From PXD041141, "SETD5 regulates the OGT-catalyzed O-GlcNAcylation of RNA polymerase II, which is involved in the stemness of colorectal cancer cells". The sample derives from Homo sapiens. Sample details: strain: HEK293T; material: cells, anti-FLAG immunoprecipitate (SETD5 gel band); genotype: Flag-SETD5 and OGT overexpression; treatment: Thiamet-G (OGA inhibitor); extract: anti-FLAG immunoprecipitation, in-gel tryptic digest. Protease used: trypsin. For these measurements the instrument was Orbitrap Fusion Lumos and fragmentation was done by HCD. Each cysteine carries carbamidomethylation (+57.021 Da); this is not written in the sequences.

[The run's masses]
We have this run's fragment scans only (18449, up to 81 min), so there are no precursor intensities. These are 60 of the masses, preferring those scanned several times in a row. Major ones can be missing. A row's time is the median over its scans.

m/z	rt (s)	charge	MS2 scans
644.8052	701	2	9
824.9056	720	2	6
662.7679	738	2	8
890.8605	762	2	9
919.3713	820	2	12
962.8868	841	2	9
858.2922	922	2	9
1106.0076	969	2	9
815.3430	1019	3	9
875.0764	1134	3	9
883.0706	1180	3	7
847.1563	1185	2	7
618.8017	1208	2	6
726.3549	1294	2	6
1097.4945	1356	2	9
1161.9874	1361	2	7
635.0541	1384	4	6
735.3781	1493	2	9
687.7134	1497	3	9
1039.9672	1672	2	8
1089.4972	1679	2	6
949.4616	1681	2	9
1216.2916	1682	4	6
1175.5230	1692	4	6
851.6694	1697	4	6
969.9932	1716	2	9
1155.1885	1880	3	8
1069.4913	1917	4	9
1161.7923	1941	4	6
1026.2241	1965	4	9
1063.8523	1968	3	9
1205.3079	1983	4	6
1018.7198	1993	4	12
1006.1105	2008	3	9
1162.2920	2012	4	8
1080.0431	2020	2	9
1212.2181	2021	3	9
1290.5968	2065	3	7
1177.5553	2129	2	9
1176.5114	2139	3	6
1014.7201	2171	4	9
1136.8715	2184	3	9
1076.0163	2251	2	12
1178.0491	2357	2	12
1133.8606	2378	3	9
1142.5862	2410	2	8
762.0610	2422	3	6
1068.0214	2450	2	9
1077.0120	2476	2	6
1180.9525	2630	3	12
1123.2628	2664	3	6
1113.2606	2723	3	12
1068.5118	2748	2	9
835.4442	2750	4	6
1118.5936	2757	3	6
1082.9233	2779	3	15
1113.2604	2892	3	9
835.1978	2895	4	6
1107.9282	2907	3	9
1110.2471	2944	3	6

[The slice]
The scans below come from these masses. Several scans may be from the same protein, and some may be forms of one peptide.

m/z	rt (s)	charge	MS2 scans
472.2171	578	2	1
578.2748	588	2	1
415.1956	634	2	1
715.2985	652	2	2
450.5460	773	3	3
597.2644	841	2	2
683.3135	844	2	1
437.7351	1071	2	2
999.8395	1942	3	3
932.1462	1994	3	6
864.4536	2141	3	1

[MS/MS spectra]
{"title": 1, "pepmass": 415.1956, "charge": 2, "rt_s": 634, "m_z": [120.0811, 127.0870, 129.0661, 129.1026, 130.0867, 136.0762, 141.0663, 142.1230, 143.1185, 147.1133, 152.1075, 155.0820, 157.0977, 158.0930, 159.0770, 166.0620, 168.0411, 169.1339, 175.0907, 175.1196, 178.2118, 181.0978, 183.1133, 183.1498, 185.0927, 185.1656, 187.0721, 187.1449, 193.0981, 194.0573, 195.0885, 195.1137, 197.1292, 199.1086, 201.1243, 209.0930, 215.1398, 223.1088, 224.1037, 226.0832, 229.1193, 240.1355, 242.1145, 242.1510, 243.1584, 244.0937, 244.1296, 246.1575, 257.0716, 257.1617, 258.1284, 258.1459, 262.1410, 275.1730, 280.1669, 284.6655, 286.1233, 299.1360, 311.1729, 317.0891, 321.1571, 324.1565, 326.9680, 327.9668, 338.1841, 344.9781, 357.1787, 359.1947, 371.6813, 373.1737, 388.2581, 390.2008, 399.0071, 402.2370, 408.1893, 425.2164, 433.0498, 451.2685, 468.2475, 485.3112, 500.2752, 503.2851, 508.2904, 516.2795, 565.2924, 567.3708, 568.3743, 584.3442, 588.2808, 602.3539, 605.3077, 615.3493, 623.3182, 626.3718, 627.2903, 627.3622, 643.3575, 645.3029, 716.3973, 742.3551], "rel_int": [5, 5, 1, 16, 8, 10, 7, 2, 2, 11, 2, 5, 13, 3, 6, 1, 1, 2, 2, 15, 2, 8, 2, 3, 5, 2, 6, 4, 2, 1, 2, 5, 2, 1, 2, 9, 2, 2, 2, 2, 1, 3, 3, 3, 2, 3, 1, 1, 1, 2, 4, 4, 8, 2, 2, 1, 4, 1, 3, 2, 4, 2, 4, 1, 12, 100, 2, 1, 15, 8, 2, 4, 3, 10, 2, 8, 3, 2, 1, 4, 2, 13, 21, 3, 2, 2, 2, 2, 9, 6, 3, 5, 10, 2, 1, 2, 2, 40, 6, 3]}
Top candidate: SPGYSYR
Est. probability: 99%
Peaks accounted for: 136.0762 immonium Y | 157.0977 a2 | 158.0930 y1-NH3 | 175.1196 y1 | 185.0927 b2 | 224.1037 b3-H2O | 242.1145 b3 | 321.1571 y2-NH3 | 338.1841 y2 | 371.6813 y6 2+ | 408.1893 y3-NH3 | 425.2164 y3 | 588.2808 y4 | 627.2903 y5-H2O | 645.3029 y5 | 742.3551 y6

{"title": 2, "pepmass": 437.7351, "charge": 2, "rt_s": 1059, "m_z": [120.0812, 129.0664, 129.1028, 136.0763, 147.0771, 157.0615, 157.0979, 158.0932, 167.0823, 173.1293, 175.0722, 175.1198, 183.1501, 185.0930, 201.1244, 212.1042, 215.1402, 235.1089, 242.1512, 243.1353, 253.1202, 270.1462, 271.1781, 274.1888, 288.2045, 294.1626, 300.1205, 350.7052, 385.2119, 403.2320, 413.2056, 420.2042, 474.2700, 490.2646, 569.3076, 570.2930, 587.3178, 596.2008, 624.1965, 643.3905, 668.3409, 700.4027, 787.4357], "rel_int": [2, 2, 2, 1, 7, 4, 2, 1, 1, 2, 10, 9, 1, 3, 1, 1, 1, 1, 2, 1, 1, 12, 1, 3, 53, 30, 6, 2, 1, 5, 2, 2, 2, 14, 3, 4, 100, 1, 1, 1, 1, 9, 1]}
Top candidate: SSLPSDLR
Est. probability: 99%
Peaks accounted for: 147.0771 a2 | 157.0615 b2-H2O | 157.0979 int PS-CO | 158.0932 y1-NH3 | 167.0823 int PS-H2O | 173.1293 int SL-CO | 175.0722 b2 | 175.1198 y1 | 185.0930 int PS | 201.1244 int SL | 270.1462 b3-H2O | 271.1781 y2-NH3 | 288.2045 y2 | 294.1626 y5 2+ | 300.1205 int PSD | 350.7052 y6 2+ | 385.2119 b4 | 403.2320 y3 | 413.2056 int LPSD | 490.2646 y4 | 569.3076 y5-H2O | 570.2930 y5-NH3 | 587.3178 y5 | 700.4027 y6 | 787.4357 y7

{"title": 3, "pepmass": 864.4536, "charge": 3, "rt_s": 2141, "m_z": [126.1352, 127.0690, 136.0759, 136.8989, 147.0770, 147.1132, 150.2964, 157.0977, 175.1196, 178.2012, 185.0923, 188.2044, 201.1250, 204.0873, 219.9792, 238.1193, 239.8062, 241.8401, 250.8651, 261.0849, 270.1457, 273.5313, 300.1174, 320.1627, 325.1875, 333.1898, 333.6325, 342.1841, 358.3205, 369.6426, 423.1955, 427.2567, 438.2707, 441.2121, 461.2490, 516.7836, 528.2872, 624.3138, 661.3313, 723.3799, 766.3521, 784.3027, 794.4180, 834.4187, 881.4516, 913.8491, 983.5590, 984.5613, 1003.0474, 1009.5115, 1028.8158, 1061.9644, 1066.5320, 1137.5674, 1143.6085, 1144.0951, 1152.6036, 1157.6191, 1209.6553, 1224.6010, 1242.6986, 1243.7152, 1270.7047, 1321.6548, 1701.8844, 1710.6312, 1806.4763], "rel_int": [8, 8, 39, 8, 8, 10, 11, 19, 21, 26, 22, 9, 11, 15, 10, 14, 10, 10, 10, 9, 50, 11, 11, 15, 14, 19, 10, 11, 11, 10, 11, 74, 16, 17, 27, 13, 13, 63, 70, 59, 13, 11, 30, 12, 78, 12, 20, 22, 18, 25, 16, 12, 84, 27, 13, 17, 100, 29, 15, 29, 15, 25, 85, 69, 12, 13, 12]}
Top candidate: SSLPSDLRTISLPSAGQSAVYQASR
Est. probability: 99%
Peaks accounted for: 136.0759 immonium Y | 147.0770 a2 | 157.0977 int PS-CO | 175.1196 y1 | 185.0923 int PS | 201.1250 int SL | 270.1457 b3-H2O | 300.1174 int PSD | 333.1898 y3 | 441.2121 int PSAGQ | 461.2490 y4 | 624.3138 y5 | 661.3313 y13 2+ | 723.3799 y6 | 794.4180 y7 | 881.4516 y8 | 1003.0474 y19 2+ | 1009.5115 y9 | 1066.5320 y10 | 1137.5674 y11 | 1143.6085 y22-H2O 2+ | 1144.0951 y22-NH3 2+ | 1152.6036 y22 2+ | 1157.6191 b11 | 1224.6010 y12 | 1270.7047 b12 | 1321.6548 y13

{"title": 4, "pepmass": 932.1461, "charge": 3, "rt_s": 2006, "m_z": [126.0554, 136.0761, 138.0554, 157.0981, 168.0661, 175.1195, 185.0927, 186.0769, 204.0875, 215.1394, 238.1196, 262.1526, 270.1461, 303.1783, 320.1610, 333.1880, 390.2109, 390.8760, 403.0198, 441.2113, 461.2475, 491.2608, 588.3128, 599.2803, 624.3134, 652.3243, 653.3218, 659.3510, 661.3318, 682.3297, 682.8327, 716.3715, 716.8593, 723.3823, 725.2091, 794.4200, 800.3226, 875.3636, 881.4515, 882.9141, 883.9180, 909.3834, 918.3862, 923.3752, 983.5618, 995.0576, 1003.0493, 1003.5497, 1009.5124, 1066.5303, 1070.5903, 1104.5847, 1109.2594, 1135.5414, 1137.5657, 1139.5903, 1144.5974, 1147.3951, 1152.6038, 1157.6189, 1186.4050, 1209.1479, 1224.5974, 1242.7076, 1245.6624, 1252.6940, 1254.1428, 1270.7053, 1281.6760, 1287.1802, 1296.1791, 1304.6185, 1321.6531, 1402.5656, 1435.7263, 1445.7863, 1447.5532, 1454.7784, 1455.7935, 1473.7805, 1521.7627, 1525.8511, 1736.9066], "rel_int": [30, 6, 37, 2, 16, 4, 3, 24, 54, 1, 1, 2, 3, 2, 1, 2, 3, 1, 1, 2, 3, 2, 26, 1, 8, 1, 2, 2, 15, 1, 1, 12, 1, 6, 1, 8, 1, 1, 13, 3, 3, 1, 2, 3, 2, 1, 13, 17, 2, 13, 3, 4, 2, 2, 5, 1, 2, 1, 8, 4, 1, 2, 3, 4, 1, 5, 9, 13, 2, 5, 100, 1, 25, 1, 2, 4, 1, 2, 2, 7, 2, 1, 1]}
Top candidate: SSLPSDLRTISLPSAGQSAVYQASR plus O-linked sugar of composition HexNAc1 (+203.079 Da), site not determined
Est. probability: 90%
Peaks accounted for: 136.0761 immonium Y | 138.0554 ox HexNAc fragment | 157.0981 int PS-CO | 168.0661 ox HexNAc-2H2O | 175.1195 y1 | 185.0927 int PS | 186.0769 ox HexNAc-H2O | 204.0875 ox HexNAc | 215.1394 int TI | 262.1526 y2 | 270.1461 b3-H2O | 333.1880 y3 | 441.2113 int PSAGQ | 461.2475 y4 | 624.3134 y5 | 652.3243 y13-H2O 2+ | 661.3318 y13 2+ | 723.3823 y6 | 794.4200 y7 | 881.4515 y8 | 1003.0493 y19 2+ | 1003.5497 y19 2+ M+1 | 1009.5124 y9 | 1066.5303 y10 | 1070.5903 b10 | 1137.5657 y11 | 1152.6038 y22 2+ | 1157.6189 b11 | 1209.1479 y23 2+ | 1224.5974 y12 | 1242.7076 a12 | 1252.6940 b12-H2O | 1270.7053 b12 | 1296.1791 Y0 2+ | 1304.6185 y13-NH3 | 1321.6531 y13 | 1454.7784 b14 | 1455.7935 b14 M+1 | 1521.7627 y15

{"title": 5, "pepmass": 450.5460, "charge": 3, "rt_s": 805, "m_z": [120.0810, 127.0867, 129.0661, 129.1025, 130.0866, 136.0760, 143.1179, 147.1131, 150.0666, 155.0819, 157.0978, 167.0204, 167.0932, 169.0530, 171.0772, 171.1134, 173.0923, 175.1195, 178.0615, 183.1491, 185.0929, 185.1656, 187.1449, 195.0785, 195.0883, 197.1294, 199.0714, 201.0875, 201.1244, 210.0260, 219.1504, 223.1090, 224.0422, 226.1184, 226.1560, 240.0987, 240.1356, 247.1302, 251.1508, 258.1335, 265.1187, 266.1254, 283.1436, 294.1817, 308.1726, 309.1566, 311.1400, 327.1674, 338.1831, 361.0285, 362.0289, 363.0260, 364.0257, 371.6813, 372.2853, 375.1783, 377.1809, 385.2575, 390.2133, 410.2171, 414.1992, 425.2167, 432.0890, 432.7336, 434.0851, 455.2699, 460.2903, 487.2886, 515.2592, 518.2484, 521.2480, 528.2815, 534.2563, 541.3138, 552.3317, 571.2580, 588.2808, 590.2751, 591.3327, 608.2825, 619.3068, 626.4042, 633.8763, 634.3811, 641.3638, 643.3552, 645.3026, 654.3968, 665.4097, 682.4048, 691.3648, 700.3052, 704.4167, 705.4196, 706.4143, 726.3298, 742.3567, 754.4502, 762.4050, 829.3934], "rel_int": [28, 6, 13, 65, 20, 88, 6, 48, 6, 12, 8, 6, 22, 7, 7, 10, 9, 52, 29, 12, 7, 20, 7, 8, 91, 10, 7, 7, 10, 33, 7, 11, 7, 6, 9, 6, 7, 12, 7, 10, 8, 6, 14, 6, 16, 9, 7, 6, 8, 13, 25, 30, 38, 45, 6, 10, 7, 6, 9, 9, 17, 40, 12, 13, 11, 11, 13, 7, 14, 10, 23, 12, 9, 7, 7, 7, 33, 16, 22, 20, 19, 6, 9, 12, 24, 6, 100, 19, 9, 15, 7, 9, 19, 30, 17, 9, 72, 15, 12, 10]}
Compared with scan 1, the neutral mass is about 520.24 Da heavier. Recurring here: that scan's y1, y2, y3, y4, y5, y6 and y6 2+.
Top candidate: GHPTQSPGYSYR
Est. probability: 99%
Peaks accounted for: 136.0760 immonium Y | 167.0932 a2 | 175.1195 y1 | 195.0883 b2 | 309.1566 int PTQ-H2O | 327.1674 int PTQ | 338.1831 y2 | 371.6813 y6 2+ | 375.1783 b4-H2O | 414.1992 int PTQS | 425.2167 y3 | 521.2480 b5 | 571.2580 y4-NH3 | 588.2808 y4 | 590.2751 b6-H2O | 608.2825 b6 | 645.3026 y5 | 742.3567 y6 | 829.3934 y7

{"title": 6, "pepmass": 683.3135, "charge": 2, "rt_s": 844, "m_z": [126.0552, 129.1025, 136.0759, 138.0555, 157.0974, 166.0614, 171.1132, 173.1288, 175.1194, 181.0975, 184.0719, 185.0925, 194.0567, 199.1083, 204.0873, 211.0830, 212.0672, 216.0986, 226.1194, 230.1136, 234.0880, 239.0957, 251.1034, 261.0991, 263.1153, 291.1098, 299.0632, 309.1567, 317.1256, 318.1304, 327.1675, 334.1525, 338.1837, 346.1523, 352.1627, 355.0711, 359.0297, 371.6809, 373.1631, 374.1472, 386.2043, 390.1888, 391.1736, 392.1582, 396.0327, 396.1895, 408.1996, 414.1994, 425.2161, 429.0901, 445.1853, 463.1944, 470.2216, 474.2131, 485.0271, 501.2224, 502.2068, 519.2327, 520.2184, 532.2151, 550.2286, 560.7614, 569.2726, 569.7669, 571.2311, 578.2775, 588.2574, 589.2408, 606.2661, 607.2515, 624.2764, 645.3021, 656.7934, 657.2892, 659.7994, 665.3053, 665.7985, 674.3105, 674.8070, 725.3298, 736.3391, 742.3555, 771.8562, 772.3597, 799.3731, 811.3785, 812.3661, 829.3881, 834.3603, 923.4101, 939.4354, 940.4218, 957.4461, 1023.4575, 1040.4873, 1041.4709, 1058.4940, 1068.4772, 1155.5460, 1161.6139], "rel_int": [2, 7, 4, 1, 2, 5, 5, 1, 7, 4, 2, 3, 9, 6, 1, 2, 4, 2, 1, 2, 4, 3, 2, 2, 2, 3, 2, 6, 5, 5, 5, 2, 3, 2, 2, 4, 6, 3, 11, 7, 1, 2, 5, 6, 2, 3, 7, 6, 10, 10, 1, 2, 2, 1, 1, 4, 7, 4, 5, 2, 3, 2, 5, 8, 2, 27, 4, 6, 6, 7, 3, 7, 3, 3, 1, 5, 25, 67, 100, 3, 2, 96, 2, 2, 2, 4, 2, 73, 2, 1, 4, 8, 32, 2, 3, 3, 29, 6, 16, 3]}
Relative to scan 5, the neutral mass is about 16.00 Da heavier. Shared peaks include scan 5's y1, y2, y3, y5, y6, y6 2+ and y7. Shifted by that mass: that scan's b2 to 211.0830, b6 to 624.2764.
Top candidate: GH(+15.99)PTQSPGYSYR
Est. probability: 75%
Not ruled out: something unlisted 25%
Peaks accounted for: 136.0759 immonium Y | 157.0974 int SP-CO | 171.1132 int PT-CO | 175.1194 y1 | 181.0975 int PT-H2O | 185.0925 int SP | 199.1083 int PT | 211.0830 b2 | 216.0986 int QS | 230.1136 int TQ | 251.1034 int YS | 309.1567 int PTQ-H2O | 327.1675 int PTQ | 338.1837 y2 | 352.1627 b7-H2O 2+ | 371.6809 y6 2+ | 391.1736 b4-H2O | 414.1994 int PTQS | 425.2161 y3 | 470.2216 y8-H2O 2+ | 519.2327 b5-H2O | 520.2184 b5-NH3 | 569.2726 y10-H2O 2+ | 569.7669 y10-NH3 2+ | 578.2775 y10 2+ | 606.2661 b6-H2O | 607.2515 b6-NH3 | 624.2764 b6 | 645.3021 y5 | 674.3105 precursor-H2O 2+ | 674.8070 precursor-NH3 2+ | 725.3298 y6-NH3 | 742.3555 y6 | 811.3785 y7-H2O | 812.3661 y7-NH3 | 829.3881 y7 | 923.4101 b9-H2O | 939.4354 y8-H2O | 940.4218 y8-NH3 | 957.4461 y8 | 1040.4873 y9-H2O | 1041.4709 y9-NH3 | 1058.4940 y9 | 1155.5460 y10

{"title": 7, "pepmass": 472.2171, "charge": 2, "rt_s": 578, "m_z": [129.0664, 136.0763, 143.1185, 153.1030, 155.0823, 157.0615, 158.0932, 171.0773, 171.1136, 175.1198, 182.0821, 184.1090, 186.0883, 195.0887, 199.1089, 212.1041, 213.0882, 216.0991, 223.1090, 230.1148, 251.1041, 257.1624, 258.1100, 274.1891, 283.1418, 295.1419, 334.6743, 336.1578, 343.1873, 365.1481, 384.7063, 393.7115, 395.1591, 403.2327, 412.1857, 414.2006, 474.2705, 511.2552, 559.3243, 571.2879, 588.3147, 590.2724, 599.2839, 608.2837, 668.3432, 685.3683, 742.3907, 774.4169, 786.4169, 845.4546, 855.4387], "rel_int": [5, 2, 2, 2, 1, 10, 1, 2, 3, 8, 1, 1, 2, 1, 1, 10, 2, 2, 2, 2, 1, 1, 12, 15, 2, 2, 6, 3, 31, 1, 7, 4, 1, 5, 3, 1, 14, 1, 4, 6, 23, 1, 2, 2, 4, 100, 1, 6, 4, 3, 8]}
Top candidate: unidentified

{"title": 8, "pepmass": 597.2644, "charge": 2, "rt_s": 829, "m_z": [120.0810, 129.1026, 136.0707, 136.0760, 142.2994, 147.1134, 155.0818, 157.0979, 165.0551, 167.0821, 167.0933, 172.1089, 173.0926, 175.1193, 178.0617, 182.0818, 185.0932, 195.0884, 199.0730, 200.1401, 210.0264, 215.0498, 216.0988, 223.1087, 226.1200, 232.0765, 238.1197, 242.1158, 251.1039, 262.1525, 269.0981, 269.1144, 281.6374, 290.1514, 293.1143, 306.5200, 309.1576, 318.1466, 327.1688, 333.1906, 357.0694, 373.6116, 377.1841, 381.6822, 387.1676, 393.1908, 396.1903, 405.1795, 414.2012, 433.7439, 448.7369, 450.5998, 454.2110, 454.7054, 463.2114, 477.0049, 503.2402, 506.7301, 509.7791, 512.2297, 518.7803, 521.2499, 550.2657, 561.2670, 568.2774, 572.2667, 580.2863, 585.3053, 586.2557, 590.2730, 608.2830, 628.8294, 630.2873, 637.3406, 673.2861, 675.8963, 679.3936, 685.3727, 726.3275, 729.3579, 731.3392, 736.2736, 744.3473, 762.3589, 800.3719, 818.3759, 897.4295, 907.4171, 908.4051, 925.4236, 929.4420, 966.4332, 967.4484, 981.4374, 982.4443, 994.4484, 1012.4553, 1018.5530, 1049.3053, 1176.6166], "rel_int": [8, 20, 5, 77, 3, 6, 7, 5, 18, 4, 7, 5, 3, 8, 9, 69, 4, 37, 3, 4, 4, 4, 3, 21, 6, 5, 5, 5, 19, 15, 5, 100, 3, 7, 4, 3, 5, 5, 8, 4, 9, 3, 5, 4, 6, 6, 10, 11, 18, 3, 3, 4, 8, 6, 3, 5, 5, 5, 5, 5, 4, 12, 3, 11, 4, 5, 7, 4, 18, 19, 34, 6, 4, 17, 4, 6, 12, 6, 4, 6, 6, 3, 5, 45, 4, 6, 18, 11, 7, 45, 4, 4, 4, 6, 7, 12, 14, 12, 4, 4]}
Compared with scan 5, the neutral mass is about 156.10 Da lighter. The peaks in common include that scan's b2, b5 and b6. Moved by the same mass: scan 5's y2 to 182.0818 (y1 here), y3 to 269.1144 (y2 here), y6 to 586.2557 (y5 here), y7 to 673.2861 (y6 here).
Top candidate: GHPTQSPGYSY
Est. probability: 99%
Peaks accounted for: 136.0760 immonium Y | 155.0818 int PG | 157.0979 int SP-CO | 167.0821 int SP-H2O | 167.0933 a2 | 182.0818 y1 | 185.0932 int SP | 195.0884 b2 | 216.0988 int QS | 242.1158 int SPG | 251.1039 y2-H2O | 269.1144 y2 | 309.1576 int PTQ-H2O | 318.1466 int PGY | 327.1688 int PTQ | 381.6822 b8 2+ | 393.1908 b4 | 405.1795 int SPGY | 414.2012 int PTQS | 454.2110 b9-H2O 2+ | 454.7054 b9-NH3 2+ | 463.2114 b9 2+ | 503.2402 b5-H2O | 506.7301 b10 2+ | 521.2499 b5 | 568.2774 int PTQSPG | 580.2863 a6 | 586.2557 y5 | 590.2730 b6-H2O | 608.2830 b6 | 673.2861 y6 | 744.3473 b8-H2O | 762.3589 b8 | 897.4295 a9 | 907.4171 b9-H2O | 925.4236 b9 | 981.4374 y9-H2O | 982.4443 y9-H2O M+1 | 994.4484 b10-H2O | 1012.4553 b10

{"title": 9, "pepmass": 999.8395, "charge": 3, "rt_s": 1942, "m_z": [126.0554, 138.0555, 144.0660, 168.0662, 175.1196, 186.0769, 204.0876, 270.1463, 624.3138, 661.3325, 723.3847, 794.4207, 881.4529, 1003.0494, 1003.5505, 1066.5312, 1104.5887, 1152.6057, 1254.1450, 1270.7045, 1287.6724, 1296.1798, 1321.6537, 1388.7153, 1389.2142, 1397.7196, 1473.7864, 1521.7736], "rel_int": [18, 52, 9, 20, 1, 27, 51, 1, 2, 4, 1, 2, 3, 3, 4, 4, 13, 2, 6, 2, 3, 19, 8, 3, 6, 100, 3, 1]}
Top candidate: SSLPSDLRTISLPSAGQSAVYQASR plus O-linked sugar of composition HexNAc2 (+406.159 Da), site not determined
Est. probability: 90%
Peaks accounted for: 138.0555 ox HexNAc fragment | 144.0660 ox HexNAc fragment | 168.0662 ox HexNAc-2H2O | 175.1196 y1 | 186.0769 ox HexNAc-H2O | 204.0876 ox HexNAc | 270.1463 b3-H2O | 624.3138 y5 | 661.3325 y13 2+ | 723.3847 y6 | 794.4207 y7 | 881.4529 y8 | 1003.0494 y19 2+ | 1003.5505 y19 2+ M+1 | 1066.5312 y10 | 1152.6057 y22 2+ | 1270.7045 b12 | 1296.1798 Y0 2+ | 1321.6537 y13 | 1397.7196 Y1 2+ | 1521.7736 y15

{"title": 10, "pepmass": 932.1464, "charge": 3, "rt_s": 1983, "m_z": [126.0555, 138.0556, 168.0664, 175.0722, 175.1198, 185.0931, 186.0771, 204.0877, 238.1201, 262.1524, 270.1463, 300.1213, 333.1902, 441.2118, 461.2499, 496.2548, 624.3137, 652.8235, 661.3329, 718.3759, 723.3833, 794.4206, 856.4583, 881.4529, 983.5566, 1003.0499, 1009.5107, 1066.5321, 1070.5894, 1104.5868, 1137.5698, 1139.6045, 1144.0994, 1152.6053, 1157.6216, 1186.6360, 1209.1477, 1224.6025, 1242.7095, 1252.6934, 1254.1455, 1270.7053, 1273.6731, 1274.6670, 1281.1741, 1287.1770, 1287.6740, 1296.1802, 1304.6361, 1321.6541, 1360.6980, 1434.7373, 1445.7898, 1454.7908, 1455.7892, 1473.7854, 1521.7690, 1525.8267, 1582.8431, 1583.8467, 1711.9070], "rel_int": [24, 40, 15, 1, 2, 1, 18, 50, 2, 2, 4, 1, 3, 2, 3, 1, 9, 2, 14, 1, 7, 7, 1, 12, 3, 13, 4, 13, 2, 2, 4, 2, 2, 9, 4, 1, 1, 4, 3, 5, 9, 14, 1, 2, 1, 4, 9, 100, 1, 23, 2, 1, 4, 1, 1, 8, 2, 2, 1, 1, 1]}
Top candidate: SSLPSDLRTISLPSAGQSAVYQASR with O-linked sugar of composition HexNAc1 (+203.079 Da); the site is not settled
Est. probability: 90%
Peaks accounted for: 138.0556 ox HexNAc fragment | 168.0664 ox HexNAc-2H2O | 175.0722 b2 | 175.1198 y1 | 185.0931 int PS | 186.0771 ox HexNAc-H2O | 204.0877 ox HexNAc | 262.1524 y2 | 270.1463 b3-H2O | 300.1213 int PSD | 333.1902 y3 | 441.2118 int PSAGQ | 461.2499 y4 | 496.2548 y9-H2O 2+ | 624.3137 y5 | 652.8235 y13-NH3 2+ | 661.3329 y13 2+ | 723.3833 y6 | 794.4206 y7 | 856.4583 b8 | 881.4529 y8 | 1003.0499 y19 2+ | 1009.5107 y9 | 1066.5321 y10 | 1070.5894 b10 | 1137.5698 y11 | 1139.6045 b11-H2O | 1144.0994 y22-NH3 2+ | 1152.6053 y22 2+ | 1157.6216 b11 | 1209.1477 y23 2+ | 1224.6025 y12 | 1242.7095 a12 | 1252.6934 b12-H2O | 1270.7053 b12 | 1296.1802 Y0 2+ | 1304.6361 y13-NH3 | 1321.6541 y13 | 1434.7373 y14 | 1454.7908 b14 | 1455.7892 b14 M+1 | 1521.7690 y15 | 1525.8267 b15 | 1582.8431 b16 | 1583.8467 b16 M+1

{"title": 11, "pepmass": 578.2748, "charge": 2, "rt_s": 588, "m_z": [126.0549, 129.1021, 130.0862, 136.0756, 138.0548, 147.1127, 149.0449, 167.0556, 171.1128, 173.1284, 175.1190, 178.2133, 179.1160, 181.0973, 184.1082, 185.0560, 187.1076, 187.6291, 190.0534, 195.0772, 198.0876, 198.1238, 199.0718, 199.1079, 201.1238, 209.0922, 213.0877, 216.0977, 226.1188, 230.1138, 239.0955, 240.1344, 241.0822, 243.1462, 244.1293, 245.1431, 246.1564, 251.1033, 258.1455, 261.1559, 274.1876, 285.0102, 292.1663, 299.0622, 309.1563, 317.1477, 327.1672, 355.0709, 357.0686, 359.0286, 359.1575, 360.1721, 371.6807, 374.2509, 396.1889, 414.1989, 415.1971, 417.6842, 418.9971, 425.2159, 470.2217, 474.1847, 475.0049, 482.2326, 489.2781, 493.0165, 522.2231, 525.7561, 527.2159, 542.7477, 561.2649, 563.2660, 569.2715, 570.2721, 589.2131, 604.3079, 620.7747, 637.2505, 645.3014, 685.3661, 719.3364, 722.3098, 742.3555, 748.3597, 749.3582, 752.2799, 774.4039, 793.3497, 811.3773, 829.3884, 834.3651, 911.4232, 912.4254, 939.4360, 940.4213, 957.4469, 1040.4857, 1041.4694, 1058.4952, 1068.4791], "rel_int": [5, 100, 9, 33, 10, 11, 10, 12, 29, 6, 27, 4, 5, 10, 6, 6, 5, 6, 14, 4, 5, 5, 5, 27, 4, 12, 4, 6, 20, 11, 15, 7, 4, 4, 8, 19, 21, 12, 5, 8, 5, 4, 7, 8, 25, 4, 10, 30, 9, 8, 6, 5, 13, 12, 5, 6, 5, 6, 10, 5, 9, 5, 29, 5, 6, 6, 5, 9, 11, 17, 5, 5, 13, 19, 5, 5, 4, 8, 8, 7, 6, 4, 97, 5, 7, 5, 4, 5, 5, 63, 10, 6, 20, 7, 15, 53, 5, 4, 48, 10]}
Compared with scan 5, the neutral mass is about 194.08 Da lighter. Shared peaks include scan 5's y1, y3, y5, y6, y6 2+ and y7. Shifted by that mass: scan 5's b5 to 327.1672 (b3 here), b6 to 414.1989 (b4 here).
Top candidate: PTQSPGYSYR
Est. probability: 99%
Peaks accounted for: 136.0756 immonium Y | 171.1128 a2 | 175.1190 y1 | 181.0973 b2-H2O | 198.0876 int QS-H2O | 199.1079 b2 | 216.0977 int QS | 230.1138 int TQ | 251.1033 int YS | 309.1563 b3-H2O | 317.1477 int TQS | 327.1672 b3 | 371.6807 y6 2+ | 396.1889 b4-H2O | 414.1989 b4 | 415.1971 y7 2+ | 425.2159 y3 | 470.2217 y8-H2O 2+ | 569.2715 precursor-H2O 2+ | 570.2721 y4-H2O | 645.3014 y5 | 742.3555 y6 | 811.3773 y7-H2O | 829.3884 y7 | 939.4360 y8-H2O | 940.4213 y8-NH3 | 957.4469 y8 | 1040.4857 y9-H2O | 1041.4694 y9-NH3 | 1058.4952 y9

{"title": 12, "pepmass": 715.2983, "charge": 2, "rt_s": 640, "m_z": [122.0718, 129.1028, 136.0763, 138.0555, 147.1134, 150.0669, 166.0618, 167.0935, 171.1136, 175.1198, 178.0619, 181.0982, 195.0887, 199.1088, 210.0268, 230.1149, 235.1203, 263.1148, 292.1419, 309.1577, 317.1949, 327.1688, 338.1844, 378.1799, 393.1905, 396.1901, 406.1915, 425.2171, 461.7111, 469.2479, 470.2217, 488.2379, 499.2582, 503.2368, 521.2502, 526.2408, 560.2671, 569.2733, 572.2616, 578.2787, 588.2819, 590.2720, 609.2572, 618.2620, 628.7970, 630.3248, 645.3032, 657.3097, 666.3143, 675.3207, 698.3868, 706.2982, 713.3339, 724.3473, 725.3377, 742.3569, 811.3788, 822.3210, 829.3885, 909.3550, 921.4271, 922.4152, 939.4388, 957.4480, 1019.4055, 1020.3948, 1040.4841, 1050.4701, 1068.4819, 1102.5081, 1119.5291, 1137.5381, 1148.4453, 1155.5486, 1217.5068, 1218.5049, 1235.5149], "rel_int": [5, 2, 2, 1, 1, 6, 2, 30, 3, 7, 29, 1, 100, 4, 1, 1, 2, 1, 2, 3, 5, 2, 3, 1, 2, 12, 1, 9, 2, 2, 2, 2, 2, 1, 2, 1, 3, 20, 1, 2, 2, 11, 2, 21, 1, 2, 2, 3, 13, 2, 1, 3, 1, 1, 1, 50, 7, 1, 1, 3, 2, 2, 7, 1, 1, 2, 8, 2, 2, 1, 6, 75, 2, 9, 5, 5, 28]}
Relative to scan 5, the neutral mass is about 79.97 Da heavier. The peaks in common include that scan's b2, b5, y1, y2, y3, y4, y5 and y6. Moved by the same mass: that scan's y7 to 909.3550.
Top candidate: GHPTQS(+79.97)PGYSYR
Est. probability: 99%
Peaks accounted for: 136.0763 immonium Y | 167.0935 a2 | 171.1136 int PT-CO | 175.1198 y1 | 181.0982 int PT-H2O | 195.0887 b2 | 199.1088 int PT | 230.1149 int TQ | 235.1203 int HP | 292.1419 b3 | 309.1577 int PTQ-H2O | 327.1688 int PTQ | 338.1844 y2 | 393.1905 b4 | 406.1915 y7-H3PO4 2+ | 425.2171 y3 | 470.2217 y8-H3PO4 2+ | 503.2368 b5-H2O | 521.2502 b5 | 569.2733 y10-H3PO4 2+ | 588.2819 y4 | 590.2720 b6-H3PO4 | 609.2572 y10-H2O 2+ | 618.2620 y10 2+ | 645.3032 y5 | 666.3143 precursor-H3PO4 2+ | 706.2982 precursor-H2O 2+ | 724.3473 y6-H2O | 742.3569 y6 | 811.3788 y7-H3PO4 | 909.3550 y7 | 939.4388 y8-H3PO4 | 1019.4055 y8-H2O | 1020.3948 y8-NH3 | 1040.4841 y9-H3PO4 | 1137.5381 y10-H3PO4 | 1217.5068 y10-H2O | 1218.5049 y10-H2O M+1 | 1235.5149 y10

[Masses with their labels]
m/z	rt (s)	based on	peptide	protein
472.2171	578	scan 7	unassigned	-
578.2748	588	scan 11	PTQSPGYSYR	SETD5
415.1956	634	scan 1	SPGYSYR	SETD5
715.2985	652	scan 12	GHPTQS(+79.97)PGYSYR	SETD5
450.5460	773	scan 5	GHPTQSPGYSYR	SETD5
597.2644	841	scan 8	GHPTQSPGYSY	SETD5
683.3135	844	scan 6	GH(+15.99)PTQSPGYSYR (uncertain)	SETD5, if the peptide is right
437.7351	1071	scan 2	SSLPSDLR	SETD5
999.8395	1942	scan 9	SSLPSDLRTISLPSAGQSAVYQASR plus O-linked sugar of composition HexNAc2 (+406.159 Da), site not determined	SETD5
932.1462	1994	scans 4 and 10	SSLPSDLRTISLPSAGQSAVYQASR + O-linked sugar of composition HexNAc1 (+203.079 Da) (site open)	SETD5
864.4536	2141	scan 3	SSLPSDLRTISLPSAGQSAVYQASR	SETD5

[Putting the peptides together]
- Scans 1, 2, 3, 4, 5, 8, 9, 10, 11 and 12: 6 peptides of Histone-lysine N-methyltransferase SETD5 (SETD5, Q9C0A6). These scans cover residues 1264-1275 and 1380-1404 of its 1442 residues. Scan 6 may belong here too.